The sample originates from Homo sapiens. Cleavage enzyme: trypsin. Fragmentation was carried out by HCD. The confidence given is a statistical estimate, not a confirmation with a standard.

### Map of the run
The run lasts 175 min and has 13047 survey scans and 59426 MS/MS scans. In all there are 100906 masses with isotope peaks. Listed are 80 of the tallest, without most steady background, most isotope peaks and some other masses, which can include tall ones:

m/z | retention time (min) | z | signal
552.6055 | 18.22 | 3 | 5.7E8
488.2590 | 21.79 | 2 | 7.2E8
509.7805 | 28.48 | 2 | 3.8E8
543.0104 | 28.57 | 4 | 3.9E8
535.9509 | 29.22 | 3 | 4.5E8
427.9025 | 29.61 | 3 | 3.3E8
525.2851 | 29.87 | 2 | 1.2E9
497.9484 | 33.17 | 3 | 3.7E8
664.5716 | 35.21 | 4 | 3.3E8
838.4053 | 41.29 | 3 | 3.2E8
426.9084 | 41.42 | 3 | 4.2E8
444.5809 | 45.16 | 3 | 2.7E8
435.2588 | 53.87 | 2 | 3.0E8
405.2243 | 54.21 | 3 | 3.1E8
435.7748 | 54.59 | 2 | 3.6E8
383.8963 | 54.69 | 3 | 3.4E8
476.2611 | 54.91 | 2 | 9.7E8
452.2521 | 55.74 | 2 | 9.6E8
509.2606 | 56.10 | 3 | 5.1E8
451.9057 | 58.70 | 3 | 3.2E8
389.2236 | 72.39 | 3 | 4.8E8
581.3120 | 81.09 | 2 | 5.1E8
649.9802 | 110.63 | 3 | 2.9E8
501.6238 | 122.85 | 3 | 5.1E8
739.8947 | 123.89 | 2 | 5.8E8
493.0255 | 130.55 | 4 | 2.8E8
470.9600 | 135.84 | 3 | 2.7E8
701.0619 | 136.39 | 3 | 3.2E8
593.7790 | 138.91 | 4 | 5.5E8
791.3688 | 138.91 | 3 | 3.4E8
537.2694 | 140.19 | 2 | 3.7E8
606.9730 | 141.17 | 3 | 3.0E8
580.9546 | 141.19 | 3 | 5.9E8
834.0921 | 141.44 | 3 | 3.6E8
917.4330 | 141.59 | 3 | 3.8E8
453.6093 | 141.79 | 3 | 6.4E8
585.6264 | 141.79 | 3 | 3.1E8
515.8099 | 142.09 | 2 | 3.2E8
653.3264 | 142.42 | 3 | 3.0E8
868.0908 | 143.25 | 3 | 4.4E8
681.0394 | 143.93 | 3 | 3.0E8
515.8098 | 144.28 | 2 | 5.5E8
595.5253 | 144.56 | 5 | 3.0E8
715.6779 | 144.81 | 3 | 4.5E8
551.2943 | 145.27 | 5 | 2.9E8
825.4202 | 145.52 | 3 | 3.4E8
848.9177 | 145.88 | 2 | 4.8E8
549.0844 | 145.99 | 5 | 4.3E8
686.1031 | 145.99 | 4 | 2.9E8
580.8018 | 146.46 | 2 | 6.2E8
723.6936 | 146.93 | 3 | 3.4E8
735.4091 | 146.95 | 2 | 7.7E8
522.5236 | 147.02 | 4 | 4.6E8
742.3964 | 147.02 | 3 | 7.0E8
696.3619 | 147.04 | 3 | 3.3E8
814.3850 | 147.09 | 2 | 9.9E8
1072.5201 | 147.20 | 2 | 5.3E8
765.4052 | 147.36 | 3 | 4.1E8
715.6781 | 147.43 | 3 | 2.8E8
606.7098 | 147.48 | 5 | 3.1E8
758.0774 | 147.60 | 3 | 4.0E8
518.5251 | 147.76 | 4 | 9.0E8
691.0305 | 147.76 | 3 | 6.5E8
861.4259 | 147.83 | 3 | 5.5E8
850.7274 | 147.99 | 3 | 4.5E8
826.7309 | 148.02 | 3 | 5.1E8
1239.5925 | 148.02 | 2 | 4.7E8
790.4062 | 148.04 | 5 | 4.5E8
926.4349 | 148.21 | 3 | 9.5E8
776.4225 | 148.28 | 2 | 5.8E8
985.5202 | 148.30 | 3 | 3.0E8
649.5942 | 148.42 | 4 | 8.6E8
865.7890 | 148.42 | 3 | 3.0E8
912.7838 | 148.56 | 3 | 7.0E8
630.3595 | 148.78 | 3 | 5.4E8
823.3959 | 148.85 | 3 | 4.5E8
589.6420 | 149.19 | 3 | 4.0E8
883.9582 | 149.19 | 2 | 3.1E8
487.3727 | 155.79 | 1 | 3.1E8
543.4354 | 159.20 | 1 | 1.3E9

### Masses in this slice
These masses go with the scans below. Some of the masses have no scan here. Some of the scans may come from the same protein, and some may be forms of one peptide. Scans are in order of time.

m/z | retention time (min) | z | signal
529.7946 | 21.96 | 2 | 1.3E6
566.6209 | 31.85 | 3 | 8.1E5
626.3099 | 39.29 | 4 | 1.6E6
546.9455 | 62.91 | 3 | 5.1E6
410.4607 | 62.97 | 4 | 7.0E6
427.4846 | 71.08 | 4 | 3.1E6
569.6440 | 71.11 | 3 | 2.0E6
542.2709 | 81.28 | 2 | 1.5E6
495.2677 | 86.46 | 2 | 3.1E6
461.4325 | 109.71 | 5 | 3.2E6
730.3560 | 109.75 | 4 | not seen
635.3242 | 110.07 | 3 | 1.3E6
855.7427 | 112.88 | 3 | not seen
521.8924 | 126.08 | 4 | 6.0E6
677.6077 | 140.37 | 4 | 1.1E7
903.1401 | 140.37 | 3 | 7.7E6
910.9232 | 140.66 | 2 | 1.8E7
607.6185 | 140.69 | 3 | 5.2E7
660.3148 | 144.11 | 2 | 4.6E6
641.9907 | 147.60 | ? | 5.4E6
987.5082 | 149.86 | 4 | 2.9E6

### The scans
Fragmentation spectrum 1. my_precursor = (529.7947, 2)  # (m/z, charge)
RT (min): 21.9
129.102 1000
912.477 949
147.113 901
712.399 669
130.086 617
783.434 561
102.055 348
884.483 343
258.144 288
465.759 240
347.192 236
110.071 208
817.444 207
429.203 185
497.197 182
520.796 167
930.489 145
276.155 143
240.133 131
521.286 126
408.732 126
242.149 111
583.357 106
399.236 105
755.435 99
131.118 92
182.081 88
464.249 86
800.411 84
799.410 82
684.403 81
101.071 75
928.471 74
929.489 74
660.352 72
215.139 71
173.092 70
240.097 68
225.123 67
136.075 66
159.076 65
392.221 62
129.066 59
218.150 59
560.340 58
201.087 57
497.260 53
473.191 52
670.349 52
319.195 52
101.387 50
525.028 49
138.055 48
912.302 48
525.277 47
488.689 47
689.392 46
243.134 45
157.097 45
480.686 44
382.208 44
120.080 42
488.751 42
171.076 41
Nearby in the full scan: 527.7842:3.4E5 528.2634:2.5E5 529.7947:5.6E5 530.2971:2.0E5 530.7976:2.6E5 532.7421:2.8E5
Peaks accounted for: 129.102 -> y1-H2O, 912.477 -> b8, 147.113 -> y1, 712.399 -> b6, 130.086 -> y1-NH3, 783.434 -> b7, 102.055 -> imm. E, 884.483 -> a8, 258.144 -> y2-H2O, 347.192 -> y3, 276.155 -> y2, 521.286 -> precursor-NH3++, 408.732 -> y7++, 583.357 -> b5, 399.236 -> b3, 755.435 -> a7, 464.249 -> y8-H2O++, 684.403 -> a6, 928.471 -> y8-NH3, 660.352 -> y6, 215.139 -> a2, 173.092 -> int AE-CO, 225.123 -> b2-H2O, 392.221 -> b7++, 201.087 -> int AE, 243.134 -> b2, 382.208 -> b3-NH3
Top candidate: LERLAEAEK
Probability: 99%
From: Flotillin-1 (FLOT1, O75955)

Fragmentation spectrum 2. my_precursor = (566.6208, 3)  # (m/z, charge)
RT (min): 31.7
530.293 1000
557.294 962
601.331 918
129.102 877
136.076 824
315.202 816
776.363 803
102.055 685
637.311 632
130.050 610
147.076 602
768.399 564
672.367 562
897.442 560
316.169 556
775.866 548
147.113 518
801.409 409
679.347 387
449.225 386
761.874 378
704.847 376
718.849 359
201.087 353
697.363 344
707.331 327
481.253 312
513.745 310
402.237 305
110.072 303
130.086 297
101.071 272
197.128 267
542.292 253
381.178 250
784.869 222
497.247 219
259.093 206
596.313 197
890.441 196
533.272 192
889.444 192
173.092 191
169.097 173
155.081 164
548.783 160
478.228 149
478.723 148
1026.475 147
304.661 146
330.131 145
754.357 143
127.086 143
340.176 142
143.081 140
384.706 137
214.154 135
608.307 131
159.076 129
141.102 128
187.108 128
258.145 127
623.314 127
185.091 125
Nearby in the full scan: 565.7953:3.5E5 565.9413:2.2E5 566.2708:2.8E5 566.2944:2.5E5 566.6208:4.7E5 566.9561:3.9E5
Peaks accounted for: 530.293 -> y6, 601.331 -> y7, 129.102 -> y1-H2O, 315.202 -> y3, 102.055 -> imm. E, 768.399 -> b8, 672.367 -> y8, 897.442 -> b9, 147.113 -> y1, 801.409 -> y9, 679.347 -> b7-H2O, 449.225 -> b9++, 201.087 -> int AE, 697.363 -> b7, 513.745 -> b10++, 402.237 -> y4, 130.086 -> y1-NH3, 497.247 -> b5, 259.093 -> int EE, 596.313 -> b6, 173.092 -> int TA, 169.097 -> b2, 155.081 -> int TA-H2O, 1026.475 -> b10, 330.131 -> int AEE, 340.176 -> b7-H2O++, 143.081 -> int AA, 384.706 -> b8++, 159.076 -> int AS, 141.102 -> a2, 185.091 -> int SP
Top candidate: APRGDVTAEEAAGASPAK
Probability: 99%
From: MARCKS-related protein (MARCKSL1, P49006)

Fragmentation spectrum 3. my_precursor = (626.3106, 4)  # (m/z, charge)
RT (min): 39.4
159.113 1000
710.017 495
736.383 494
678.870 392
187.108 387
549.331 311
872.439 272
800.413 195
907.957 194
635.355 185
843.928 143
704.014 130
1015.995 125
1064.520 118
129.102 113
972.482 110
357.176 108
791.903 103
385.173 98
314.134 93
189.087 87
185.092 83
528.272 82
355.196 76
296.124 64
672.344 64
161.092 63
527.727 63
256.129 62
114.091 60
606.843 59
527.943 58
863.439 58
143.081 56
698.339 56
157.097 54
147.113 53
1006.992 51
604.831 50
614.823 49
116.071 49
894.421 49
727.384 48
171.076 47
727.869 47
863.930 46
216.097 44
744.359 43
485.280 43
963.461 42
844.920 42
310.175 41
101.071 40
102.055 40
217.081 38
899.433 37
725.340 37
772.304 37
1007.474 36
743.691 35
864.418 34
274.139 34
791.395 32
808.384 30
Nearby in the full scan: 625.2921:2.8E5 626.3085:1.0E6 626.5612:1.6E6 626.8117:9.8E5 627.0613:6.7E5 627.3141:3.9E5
Peaks accounted for: 159.113 -> a2, 710.017 -> y22+++, 736.383 -> y15++, 678.870 -> y14++, 187.108 -> b2, 549.331 -> y11++, 872.439 -> y18++, 800.413 -> y16++, 907.957 -> y19++, 635.355 -> y13++, 843.928 -> y17++, 1015.995 -> y21++, 1064.520 -> y22++, 129.102 -> y1-H2O, 972.482 -> y20++, 357.176 -> b4-H2O, 791.903 -> y16-NH3++, 385.173 -> int PSEA, 314.134 -> int PSE, 189.087 -> int ST, 185.092 -> int PS, 296.124 -> int PSE-H2O, 161.092 -> int ST-CO, 256.129 -> b3-H2O, 606.843 -> y12++, 863.439 -> y18-H2O++, 157.097 -> int VG, 147.113 -> y1, 1006.992 -> y21-H2O++, 727.384 -> y15-H2O++, 171.076 -> int ST-H2O, 727.869 -> y15-NH3++, 863.930 -> y18-NH3++, 216.097 -> int SQ, 101.071 -> imm. Q, 102.055 -> imm. E, 217.081 -> int SE, 1007.474 -> y21-NH3++, 274.139 -> b3
Top candidate: SVSTPSEAGSQDSGDGAVGSRRGPIK
Probability: 99%
From: a variant or close relative of Cytoplasmic dynein 1 intermediate chain 2 (DYNC1I2, Q13409)

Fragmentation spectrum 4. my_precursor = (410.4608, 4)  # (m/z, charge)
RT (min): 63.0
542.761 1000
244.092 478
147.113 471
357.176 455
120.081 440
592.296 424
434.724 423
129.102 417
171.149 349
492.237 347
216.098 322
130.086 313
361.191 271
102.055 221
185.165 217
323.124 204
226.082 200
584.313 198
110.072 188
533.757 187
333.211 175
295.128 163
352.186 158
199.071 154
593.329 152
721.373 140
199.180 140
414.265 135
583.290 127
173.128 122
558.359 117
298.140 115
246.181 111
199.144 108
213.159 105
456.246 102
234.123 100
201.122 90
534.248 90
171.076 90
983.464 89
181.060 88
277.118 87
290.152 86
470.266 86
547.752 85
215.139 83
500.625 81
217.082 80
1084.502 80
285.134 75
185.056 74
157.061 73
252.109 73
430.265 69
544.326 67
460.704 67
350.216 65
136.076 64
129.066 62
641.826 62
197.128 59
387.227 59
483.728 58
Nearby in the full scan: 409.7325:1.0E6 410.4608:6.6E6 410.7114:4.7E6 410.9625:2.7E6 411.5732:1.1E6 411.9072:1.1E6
Peaks accounted for: 542.761 -> y9++, 244.092 -> b2, 147.113 -> y1, 357.176 -> b3, 120.081 -> imm. F, 592.296 -> y10++, 434.724 -> y7++, 129.102 -> y1-H2O, 171.149 -> int VV-CO, 492.237 -> y8++, 216.098 -> a2, 130.086 -> y1-NH3, 361.191 -> y6++, 102.055 -> imm. E, 185.165 -> int IV-CO, 226.082 -> b2-H2O, 584.313 -> y5, 110.072 -> imm. H, 533.757 -> y9-H2O++, 333.211 -> y3, 352.186 -> y6-H2O++, 199.071 -> int TD-H2O, 721.373 -> y6, 583.290 -> y10-H2O++, 173.128 -> int VT-CO, 246.181 -> y2, 199.144 -> int VV, 213.159 -> int IV, 456.246 -> b4, 201.122 -> int VT, 534.248 -> y9-NH3++, 983.464 -> y8, 290.152 -> y7+++, 217.082 -> int TD, 285.134 -> int FH, 252.109 -> int HN, 641.826 -> y11++, 483.728 -> y8-NH3++
Top candidate: NEIVVTDFHNHSVK
Probability: 99%
From: Tripartite motif-containing protein 3 (TRIM3, O75382)

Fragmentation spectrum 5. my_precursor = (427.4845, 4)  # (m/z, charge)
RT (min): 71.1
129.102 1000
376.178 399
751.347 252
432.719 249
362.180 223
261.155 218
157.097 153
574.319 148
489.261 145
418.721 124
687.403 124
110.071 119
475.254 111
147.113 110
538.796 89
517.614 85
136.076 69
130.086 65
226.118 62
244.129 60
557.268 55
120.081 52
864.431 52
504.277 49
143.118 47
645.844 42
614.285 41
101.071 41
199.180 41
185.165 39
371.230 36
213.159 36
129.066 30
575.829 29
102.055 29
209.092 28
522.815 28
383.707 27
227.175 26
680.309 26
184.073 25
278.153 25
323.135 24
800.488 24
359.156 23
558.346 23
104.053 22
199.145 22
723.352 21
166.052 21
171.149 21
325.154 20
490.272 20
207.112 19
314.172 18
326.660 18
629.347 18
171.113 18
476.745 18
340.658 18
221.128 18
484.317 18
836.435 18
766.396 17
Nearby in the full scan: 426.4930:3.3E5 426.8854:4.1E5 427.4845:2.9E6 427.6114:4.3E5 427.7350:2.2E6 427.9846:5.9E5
Peaks accounted for: 129.102 -> a2, 376.178 -> y3, 261.155 -> y2, 157.097 -> b2, 574.319 -> y5, 687.403 -> y6, 110.071 -> imm. H, 475.254 -> y4, 147.113 -> y1, 517.614 -> y14+++, 130.086 -> y1-NH3, 244.129 -> y2-NH3, 143.118 -> int VA-CO, 199.180 -> int II-CO, 185.165 -> int IV-CO, 213.159 -> int IV, 227.175 -> int II, 800.488 -> y7, 359.156 -> y3-NH3, 199.145 -> int VV, 171.149 -> int VV-CO, 314.172 -> int VVD, 171.113 -> int VA
Top candidate: GVAVDRN(+0.98)GHIIVVDNK
Probability: 85%
Other contenders: GVAVDR(+0.98)NGHIIVVDNK [5%]
From: Tripartite motif-containing protein 3 (TRIM3, O75382)

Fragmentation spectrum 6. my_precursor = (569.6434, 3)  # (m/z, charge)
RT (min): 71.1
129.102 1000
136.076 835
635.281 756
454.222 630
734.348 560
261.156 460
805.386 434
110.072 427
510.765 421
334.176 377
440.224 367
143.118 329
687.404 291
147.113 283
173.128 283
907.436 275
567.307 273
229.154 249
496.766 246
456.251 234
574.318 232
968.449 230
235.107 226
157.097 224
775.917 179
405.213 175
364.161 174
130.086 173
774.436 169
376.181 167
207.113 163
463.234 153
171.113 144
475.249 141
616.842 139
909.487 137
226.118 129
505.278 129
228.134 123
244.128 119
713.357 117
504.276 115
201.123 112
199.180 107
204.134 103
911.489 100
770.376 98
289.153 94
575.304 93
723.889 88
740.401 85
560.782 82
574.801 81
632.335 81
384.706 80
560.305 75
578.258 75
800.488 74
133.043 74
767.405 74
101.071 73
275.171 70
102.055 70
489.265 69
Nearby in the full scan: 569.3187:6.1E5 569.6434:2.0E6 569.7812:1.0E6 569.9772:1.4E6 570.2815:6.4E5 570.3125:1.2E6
The same neutral mass as scan 5, at another charge and at about the same time. Recurring here: scan 5's b2, y1, y2, y3, y4, y5, y6 and y7.
Peaks accounted for: 129.102 -> a2, 454.222 -> b9++, 261.156 -> y2, 110.072 -> imm. H, 510.765 -> b10++, 143.118 -> int VA-CO, 687.404 -> y6, 147.113 -> y1, 907.436 -> b9, 567.307 -> b11++, 574.318 -> y5, 157.097 -> b2, 775.917 -> y14++, 130.086 -> y1-NH3, 376.181 -> y3, 171.113 -> int VA, 475.249 -> y4, 616.842 -> b12++, 228.134 -> b3, 244.128 -> y2-NH3, 713.357 -> b7, 770.376 -> b8, 723.889 -> b14++, 740.401 -> y13++, 800.488 -> y7, 767.405 -> y14-NH3++
Top candidate: GVAVDRN(+0.98)GHIIVVDNK
Probability: 95%
From: Tripartite motif-containing protein 3 (TRIM3, O75382)

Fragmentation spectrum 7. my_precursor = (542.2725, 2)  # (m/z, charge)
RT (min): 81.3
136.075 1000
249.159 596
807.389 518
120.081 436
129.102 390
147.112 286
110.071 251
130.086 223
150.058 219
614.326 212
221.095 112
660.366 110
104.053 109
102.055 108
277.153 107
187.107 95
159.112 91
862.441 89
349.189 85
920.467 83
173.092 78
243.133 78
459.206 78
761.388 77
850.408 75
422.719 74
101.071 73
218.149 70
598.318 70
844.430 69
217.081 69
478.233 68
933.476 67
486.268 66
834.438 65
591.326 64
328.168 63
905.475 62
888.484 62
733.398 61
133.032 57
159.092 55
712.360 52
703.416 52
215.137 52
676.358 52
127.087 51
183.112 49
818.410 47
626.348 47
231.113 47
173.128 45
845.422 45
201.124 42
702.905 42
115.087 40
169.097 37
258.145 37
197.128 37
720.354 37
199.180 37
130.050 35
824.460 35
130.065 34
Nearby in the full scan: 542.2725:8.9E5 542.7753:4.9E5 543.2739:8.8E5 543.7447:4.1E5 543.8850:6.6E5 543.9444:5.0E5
Peaks accounted for: 136.075 -> imm. Y, 249.159 -> a2, 807.389 -> y7, 129.102 -> y1-H2O, 147.112 -> y1, 130.086 -> y1-NH3, 104.053 -> imm. M, 102.055 -> imm. E, 277.153 -> b2, 349.189 -> y3, 920.467 -> y8, 243.133 -> int EI, 459.206 -> int SEIE, 218.149 -> y2, 217.081 -> int SE, 478.233 -> y4, 215.137 -> int EI-CO, 201.124 -> y2-NH3, 720.354 -> y6
Top candidate: YLSEIEMAK
Probability: 99%
From: Flotillin-1 (FLOT1, O75955)

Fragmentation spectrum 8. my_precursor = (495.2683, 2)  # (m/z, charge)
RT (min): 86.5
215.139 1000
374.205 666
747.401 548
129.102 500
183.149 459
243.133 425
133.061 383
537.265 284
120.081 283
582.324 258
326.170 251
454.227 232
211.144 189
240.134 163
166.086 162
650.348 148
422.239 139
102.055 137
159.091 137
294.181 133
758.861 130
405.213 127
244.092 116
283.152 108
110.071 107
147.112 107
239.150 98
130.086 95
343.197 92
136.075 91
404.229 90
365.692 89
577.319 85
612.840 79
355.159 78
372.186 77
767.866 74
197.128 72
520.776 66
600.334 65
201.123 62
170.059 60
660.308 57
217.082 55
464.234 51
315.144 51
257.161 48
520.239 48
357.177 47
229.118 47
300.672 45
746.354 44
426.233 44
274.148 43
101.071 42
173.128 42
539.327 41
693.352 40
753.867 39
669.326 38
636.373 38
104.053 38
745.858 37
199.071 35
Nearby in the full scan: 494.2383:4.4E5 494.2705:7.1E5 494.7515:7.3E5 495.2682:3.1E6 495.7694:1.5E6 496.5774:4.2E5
Peaks accounted for: 215.139 -> a2, 374.205 -> y6++, 747.401 -> y6, 129.102 -> y1-H2O, 183.149 -> int PL-CO, 243.133 -> b2, 537.265 -> y4, 120.081 -> imm. F, 454.227 -> int EPLN, 211.144 -> int PL, 650.348 -> y5, 102.055 -> imm. E, 294.181 -> y2, 405.213 -> y3-H2O, 244.092 -> int NE, 147.112 -> y1, 130.086 -> y1-NH3, 365.692 -> y6-NH3++, 520.239 -> y4-NH3, 357.177 -> int LNE
Top candidate: IEPLNEFK
Probability: 85%
From: Putative C-mannosyltransferase DPY19L2P1 (DPY19L2P1, Q6NXN4)

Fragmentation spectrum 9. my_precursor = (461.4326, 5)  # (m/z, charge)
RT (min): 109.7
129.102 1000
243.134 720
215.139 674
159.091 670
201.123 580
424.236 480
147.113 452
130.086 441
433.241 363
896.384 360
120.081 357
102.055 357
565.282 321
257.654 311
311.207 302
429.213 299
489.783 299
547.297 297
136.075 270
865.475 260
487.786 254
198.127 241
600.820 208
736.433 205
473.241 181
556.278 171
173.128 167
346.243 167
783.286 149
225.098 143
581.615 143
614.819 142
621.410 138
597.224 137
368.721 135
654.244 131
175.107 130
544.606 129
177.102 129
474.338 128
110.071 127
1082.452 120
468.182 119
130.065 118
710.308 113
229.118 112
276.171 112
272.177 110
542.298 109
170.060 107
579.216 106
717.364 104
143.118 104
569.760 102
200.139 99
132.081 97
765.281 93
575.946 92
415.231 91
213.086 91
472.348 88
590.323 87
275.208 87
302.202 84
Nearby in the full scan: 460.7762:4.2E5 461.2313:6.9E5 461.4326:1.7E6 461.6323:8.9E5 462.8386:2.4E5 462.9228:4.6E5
Peaks accounted for: no ion series assigned
Top candidate: not identified

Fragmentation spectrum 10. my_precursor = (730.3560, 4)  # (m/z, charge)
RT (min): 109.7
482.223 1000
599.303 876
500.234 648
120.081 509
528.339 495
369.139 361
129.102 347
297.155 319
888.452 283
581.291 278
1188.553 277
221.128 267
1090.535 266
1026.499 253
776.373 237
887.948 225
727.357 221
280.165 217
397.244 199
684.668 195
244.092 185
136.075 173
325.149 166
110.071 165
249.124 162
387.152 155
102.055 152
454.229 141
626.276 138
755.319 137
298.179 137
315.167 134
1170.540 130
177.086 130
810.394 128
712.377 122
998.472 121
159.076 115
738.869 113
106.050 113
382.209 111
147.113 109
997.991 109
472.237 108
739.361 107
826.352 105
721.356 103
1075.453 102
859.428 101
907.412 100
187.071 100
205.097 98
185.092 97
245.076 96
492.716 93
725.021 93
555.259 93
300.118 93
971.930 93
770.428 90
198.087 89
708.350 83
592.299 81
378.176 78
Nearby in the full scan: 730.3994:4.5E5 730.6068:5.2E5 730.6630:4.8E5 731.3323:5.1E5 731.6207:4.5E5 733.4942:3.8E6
Peaks accounted for: 120.081 -> imm. F, 129.102 -> y1-H2O, 888.452 -> y16++ isotope, 1090.535 -> y21++, 1026.499 -> y19++, 776.373 -> y22+++, 887.948 -> y16++, 727.357 -> y21+++, 684.668 -> y19+++, 244.092 -> b3, 136.075 -> imm. Y, 325.149 -> b4-H2O, 110.071 -> imm. H, 102.055 -> a1, 454.229 -> int EINP, 159.076 -> a2, 738.869 -> y13++, 147.113 -> y1, 997.991 -> y18++, 859.428 -> y15++, 187.071 -> b2, 708.350 -> y20+++, 592.299 -> y16+++
Top candidate: EGGVFTFGAGGYGQLGHNSTSHEINPRK selected as M+1
Probability: 90%
From: Probable E3 ubiquitin-protein ligase HERC4 (HERC4, Q5GLZ8)

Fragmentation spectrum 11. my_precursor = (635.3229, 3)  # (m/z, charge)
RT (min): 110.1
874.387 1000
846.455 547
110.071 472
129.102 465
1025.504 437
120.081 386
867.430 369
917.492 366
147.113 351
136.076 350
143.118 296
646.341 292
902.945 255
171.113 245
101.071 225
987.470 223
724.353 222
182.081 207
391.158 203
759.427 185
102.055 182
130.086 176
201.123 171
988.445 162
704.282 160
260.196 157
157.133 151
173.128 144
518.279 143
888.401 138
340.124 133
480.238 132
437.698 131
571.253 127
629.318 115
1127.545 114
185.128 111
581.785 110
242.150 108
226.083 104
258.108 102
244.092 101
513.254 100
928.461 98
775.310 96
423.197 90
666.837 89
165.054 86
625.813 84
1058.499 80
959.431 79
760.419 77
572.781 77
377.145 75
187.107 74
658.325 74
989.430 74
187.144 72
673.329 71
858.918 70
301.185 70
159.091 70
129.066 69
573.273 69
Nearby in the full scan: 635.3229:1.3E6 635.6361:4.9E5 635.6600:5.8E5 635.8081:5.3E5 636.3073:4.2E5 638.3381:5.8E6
Peaks accounted for: 874.387 -> b8, 846.455 -> y7, 129.102 -> y1-H2O, 867.430 -> y15++, 917.492 -> y8, 147.113 -> y1, 143.118 -> a2, 646.341 -> y5, 902.945 -> y16++, 171.113 -> b2, 101.071 -> imm. Q, 987.470 -> b9, 759.427 -> y6, 102.055 -> imm. E, 130.086 -> y1-NH3, 201.123 -> int SL, 260.196 -> y2, 157.133 -> int IA-CO, 173.128 -> int SL-CO, 518.279 -> y4, 437.698 -> b8++, 629.318 -> precursor-H2O+++, 185.128 -> int IA, 242.150 -> int LQ, 258.108 -> int QE, 1058.499 -> b10, 858.918 -> y15-NH3++, 573.273 -> b11++
Top candidate: VASERDTDIASLQEELK
Probability: 99%
From: Sarcolemmal membrane-associated protein (SLMAP, Q14BN4)

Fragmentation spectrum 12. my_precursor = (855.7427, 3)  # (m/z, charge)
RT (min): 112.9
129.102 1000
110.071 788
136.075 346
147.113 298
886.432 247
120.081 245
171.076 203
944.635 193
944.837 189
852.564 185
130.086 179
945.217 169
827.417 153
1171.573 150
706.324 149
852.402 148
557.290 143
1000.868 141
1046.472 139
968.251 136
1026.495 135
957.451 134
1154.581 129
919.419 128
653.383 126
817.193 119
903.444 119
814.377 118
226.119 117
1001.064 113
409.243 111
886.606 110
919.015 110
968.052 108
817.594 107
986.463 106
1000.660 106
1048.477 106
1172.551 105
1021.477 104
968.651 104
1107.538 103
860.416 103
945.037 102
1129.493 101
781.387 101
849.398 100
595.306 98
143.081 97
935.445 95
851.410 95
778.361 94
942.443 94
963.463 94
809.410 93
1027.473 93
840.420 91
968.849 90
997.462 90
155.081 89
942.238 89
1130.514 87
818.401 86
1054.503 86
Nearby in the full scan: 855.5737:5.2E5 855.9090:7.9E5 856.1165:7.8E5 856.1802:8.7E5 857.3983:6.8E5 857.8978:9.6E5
Peaks accounted for: no ion series assigned
Top candidate: none found

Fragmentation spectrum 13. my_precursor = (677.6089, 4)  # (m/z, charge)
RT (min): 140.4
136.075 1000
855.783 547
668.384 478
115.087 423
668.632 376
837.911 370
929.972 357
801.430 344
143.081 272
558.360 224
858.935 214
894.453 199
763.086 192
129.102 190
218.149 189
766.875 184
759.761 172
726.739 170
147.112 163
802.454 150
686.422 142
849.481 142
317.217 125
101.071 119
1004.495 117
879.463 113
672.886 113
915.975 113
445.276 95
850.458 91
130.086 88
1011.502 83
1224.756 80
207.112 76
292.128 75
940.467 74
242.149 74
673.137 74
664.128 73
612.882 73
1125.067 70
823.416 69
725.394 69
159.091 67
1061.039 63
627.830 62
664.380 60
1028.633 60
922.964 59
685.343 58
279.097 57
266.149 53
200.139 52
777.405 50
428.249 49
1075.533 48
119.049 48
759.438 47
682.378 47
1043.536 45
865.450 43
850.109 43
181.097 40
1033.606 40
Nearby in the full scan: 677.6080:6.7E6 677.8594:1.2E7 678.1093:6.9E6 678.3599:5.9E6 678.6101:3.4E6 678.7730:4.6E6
Peaks accounted for: 136.075 -> imm. Y, 855.783 -> y22+++, 115.087 -> a2, 837.911 -> b15++, 929.972 -> b17++, 801.430 -> y21+++, 143.081 -> b2, 558.360 -> y5, 894.453 -> b16++, 763.086 -> y20+++, 129.102 -> y1-H2O, 218.149 -> y2, 147.112 -> y1, 686.422 -> y6, 849.481 -> y7, 317.217 -> y3, 101.071 -> imm. Q, 879.463 -> y23+++, 445.276 -> y4, 130.086 -> y1-NH3, 1011.502 -> b18++, 292.128 -> int YQ, 242.149 -> int QL, 725.394 -> y19+++, 279.097 -> int YD, 200.139 -> y2-H2O, 428.249 -> y4-NH3, 1075.533 -> b19++, 682.378 -> y18+++, 1033.606 -> y9
Top candidate: AAYDIEVNTRRAQADLAYQLQVAK
Probability: 99%
From: Flotillin-1 (FLOT1, O75955)

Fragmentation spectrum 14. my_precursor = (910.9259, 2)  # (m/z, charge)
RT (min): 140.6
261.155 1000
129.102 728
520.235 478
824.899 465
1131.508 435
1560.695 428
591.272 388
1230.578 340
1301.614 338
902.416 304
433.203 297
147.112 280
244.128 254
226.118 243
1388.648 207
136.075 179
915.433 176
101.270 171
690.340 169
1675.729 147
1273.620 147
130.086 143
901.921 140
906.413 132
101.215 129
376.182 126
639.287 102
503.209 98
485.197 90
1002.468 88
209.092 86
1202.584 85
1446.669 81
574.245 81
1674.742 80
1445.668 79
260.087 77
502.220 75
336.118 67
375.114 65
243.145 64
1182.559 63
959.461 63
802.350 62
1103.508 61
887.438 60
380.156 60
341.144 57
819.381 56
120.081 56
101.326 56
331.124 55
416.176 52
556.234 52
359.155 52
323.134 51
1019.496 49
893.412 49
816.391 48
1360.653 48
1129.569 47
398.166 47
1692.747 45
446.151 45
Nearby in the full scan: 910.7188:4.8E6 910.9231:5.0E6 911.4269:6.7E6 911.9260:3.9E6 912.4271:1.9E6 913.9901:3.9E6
Peaks accounted for: 261.155 -> y2, 129.102 -> y1-H2O, 520.235 -> y5, 824.899 -> y14++, 1131.508 -> b9, 1560.695 -> b14, 591.272 -> y6, 1230.578 -> b10, 1301.614 -> b11, 902.416 -> precursor-NH3++, 433.203 -> y4, 147.112 -> y1, 244.128 -> y2-NH3, 1388.648 -> b12, 136.075 -> imm. Y, 915.433 -> b7, 690.340 -> y7, 1273.620 -> a11, 130.086 -> y1-NH3, 901.921 -> precursor-H2O++, 906.413 -> y9, 376.182 -> y3, 639.287 -> b5, 503.209 -> y5-NH3, 1002.468 -> b8, 1202.584 -> a10, 1446.669 -> b13 isotope, 574.245 -> y6-NH3, 1674.742 -> b15, 1445.668 -> b13, 260.087 -> int SGD, 502.220 -> y5-H2O, 336.118 -> b3, 243.145 -> y2-H2O, 1182.559 -> y11, 802.350 -> b6, 1103.508 -> a9, 887.438 -> a7, 819.381 -> y8, 120.081 -> imm. F, 331.124 -> int ASGD, 416.176 -> y4-NH3, 359.155 -> y3-NH3, 1019.496 -> y10, 816.391 -> y14-NH3++, 1360.653 -> a12
Top candidate: GDYFRYLSEVASGDNK
Probability: 99%
From: 14-3-3 protein beta/alpha (YWHAB, P31946)

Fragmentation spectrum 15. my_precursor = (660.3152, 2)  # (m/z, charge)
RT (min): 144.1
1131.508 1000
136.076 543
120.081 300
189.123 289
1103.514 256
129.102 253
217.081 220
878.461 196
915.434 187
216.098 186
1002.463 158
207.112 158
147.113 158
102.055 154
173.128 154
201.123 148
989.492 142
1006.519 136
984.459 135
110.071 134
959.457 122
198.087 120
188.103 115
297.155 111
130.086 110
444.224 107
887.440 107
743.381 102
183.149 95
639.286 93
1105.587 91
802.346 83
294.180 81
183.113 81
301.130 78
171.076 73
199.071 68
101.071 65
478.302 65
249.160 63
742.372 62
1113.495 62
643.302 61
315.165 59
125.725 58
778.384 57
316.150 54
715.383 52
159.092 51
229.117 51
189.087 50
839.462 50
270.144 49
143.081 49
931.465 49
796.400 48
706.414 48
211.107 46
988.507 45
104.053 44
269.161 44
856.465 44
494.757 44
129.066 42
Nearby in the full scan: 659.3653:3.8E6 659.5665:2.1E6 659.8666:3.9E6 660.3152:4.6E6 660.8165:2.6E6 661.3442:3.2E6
Against scan 14, this peptide measures about 501.22 Da lighter. The peaks in common include scan 14's b5, b6, b7, b8 and b9. Moved by the same mass: that scan's y7 to 189.123 (y2 here).
Peaks accounted for: 1131.508 -> b9, 136.076 -> imm. Y, 120.081 -> imm. F, 189.123 -> y2, 1103.514 -> a9, 915.434 -> b7, 1002.463 -> b8, 102.055 -> imm. E, 984.459 -> b8-H2O, 887.440 -> a7, 639.286 -> b5, 802.346 -> b6, 1113.495 -> b9-H2O, 316.150 -> int SEV
Top candidate: GDYFRYLSEVA
Probability: 99%
From: 14-3-3 protein beta/alpha (YWHAB, P31946)

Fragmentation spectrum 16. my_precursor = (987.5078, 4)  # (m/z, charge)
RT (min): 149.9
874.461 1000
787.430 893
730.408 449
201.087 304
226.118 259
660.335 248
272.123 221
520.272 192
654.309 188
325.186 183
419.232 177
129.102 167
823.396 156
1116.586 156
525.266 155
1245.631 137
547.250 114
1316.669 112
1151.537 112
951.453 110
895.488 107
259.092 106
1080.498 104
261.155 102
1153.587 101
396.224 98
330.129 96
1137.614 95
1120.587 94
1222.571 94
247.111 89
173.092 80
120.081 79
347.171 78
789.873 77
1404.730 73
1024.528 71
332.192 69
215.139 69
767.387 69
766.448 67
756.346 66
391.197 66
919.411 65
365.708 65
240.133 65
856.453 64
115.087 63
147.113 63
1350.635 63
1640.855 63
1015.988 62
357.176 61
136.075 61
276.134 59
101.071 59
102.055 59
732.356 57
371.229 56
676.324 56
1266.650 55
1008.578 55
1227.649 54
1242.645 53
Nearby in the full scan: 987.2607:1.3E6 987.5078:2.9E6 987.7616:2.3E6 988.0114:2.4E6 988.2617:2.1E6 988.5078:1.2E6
Peaks accounted for: 874.461 -> y9, 787.430 -> y8, 730.408 -> y7, 201.087 -> b2, 226.118 -> int PQ, 660.335 -> b6, 272.123 -> b3, 520.272 -> y5, 654.309 -> int PQVAEE, 325.186 -> int PQV, 129.102 -> y1-H2O, 823.396 -> b7, 1116.586 -> y11, 525.266 -> int PQVAE, 1245.631 -> y12, 547.250 -> b5, 1316.669 -> y13, 1151.537 -> b10, 951.453 -> b8, 259.092 -> int EE, 1080.498 -> b9, 261.155 -> y2, 1153.587 -> b20++, 396.224 -> int PQVA, 330.129 -> int AEE, 1222.571 -> b11, 173.092 -> a2, 120.081 -> imm. F, 347.171 -> int AFQ, 332.192 -> y3, 215.139 -> int LT, 365.708 -> y7++, 856.453 -> y9-H2O, 147.113 -> y1, 1350.635 -> b12, 1640.855 -> y16, 357.176 -> int QLD, 136.075 -> imm. Y, 276.134 -> int FQ, 101.071 -> imm. Q, 102.055 -> imm. E, 371.229 -> int LEK
Top candidate: AEAFQLYQEAAQLDMLLEKLPQVAEEISGPLTSANK selected as M+1
Probability: 95%
From: Flotillin-1 (FLOT1, O75955)

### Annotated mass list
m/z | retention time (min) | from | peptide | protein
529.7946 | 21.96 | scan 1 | LERLAEAEK | FLOT1
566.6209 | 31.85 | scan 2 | APRGDVTAEEAAGASPAK | MARCKSL1
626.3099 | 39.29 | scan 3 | SVSTPSEAGSQDSGDGAVGSRRGPIK | a variant or close relative of DYNC1I2
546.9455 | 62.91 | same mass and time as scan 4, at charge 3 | NEIVVTDFHNHSVK | TRIM3
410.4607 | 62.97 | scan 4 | NEIVVTDFHNHSVK | TRIM3
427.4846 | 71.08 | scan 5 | GVAVDRN(+0.98)GHIIVVDNK (site uncertain) | TRIM3
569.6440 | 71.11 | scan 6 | GVAVDRN(+0.98)GHIIVVDNK | TRIM3
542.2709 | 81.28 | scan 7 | YLSEIEMAK | FLOT1
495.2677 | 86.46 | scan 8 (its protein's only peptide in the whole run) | IEPLNEFK | DPY19L2P1 (rests on one peptide)
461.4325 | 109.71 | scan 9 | no label | -
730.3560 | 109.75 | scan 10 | EGGVFTFGAGGYGQLGHNSTSHEINPRK selected as M+1 | HERC4
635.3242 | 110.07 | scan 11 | VASERDTDIASLQEELK | SLMAP
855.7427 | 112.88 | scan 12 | no label | -
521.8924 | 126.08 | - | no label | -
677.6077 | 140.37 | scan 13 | AAYDIEVNTRRAQADLAYQLQVAK | FLOT1
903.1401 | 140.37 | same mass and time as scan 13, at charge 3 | AAYDIEVNTRRAQADLAYQLQVAK | FLOT1
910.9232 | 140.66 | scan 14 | GDYFRYLSEVASGDNK | YWHAB
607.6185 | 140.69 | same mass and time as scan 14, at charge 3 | GDYFRYLSEVASGDNK | YWHAB
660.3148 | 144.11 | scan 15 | GDYFRYLSEVA | YWHAB
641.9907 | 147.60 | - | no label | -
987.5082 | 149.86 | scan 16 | AEAFQLYQEAAQLDMLLEKLPQVAEEISGPLTSANK selected as M+1 | FLOT1

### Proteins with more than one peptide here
- Scans 1, 7, 13 and 16: 4 peptides of Flotillin-1 (FLOT1, O75955). These scans cover residues 203-211, 221-244, 294-302 and 342-377 of its 427 residues.
- Scans 4, 5 and 6: 2 peptides of Tripartite motif-containing protein 3 (TRIM3, O75382). These scans cover residues 580-595 and 634-647 of its 744 residues.
- Scans 14 and 15: 2 peptides of 14-3-3 protein beta/alpha (YWHAB, P31946). These scans cover residues 125-140 of its 246 residues.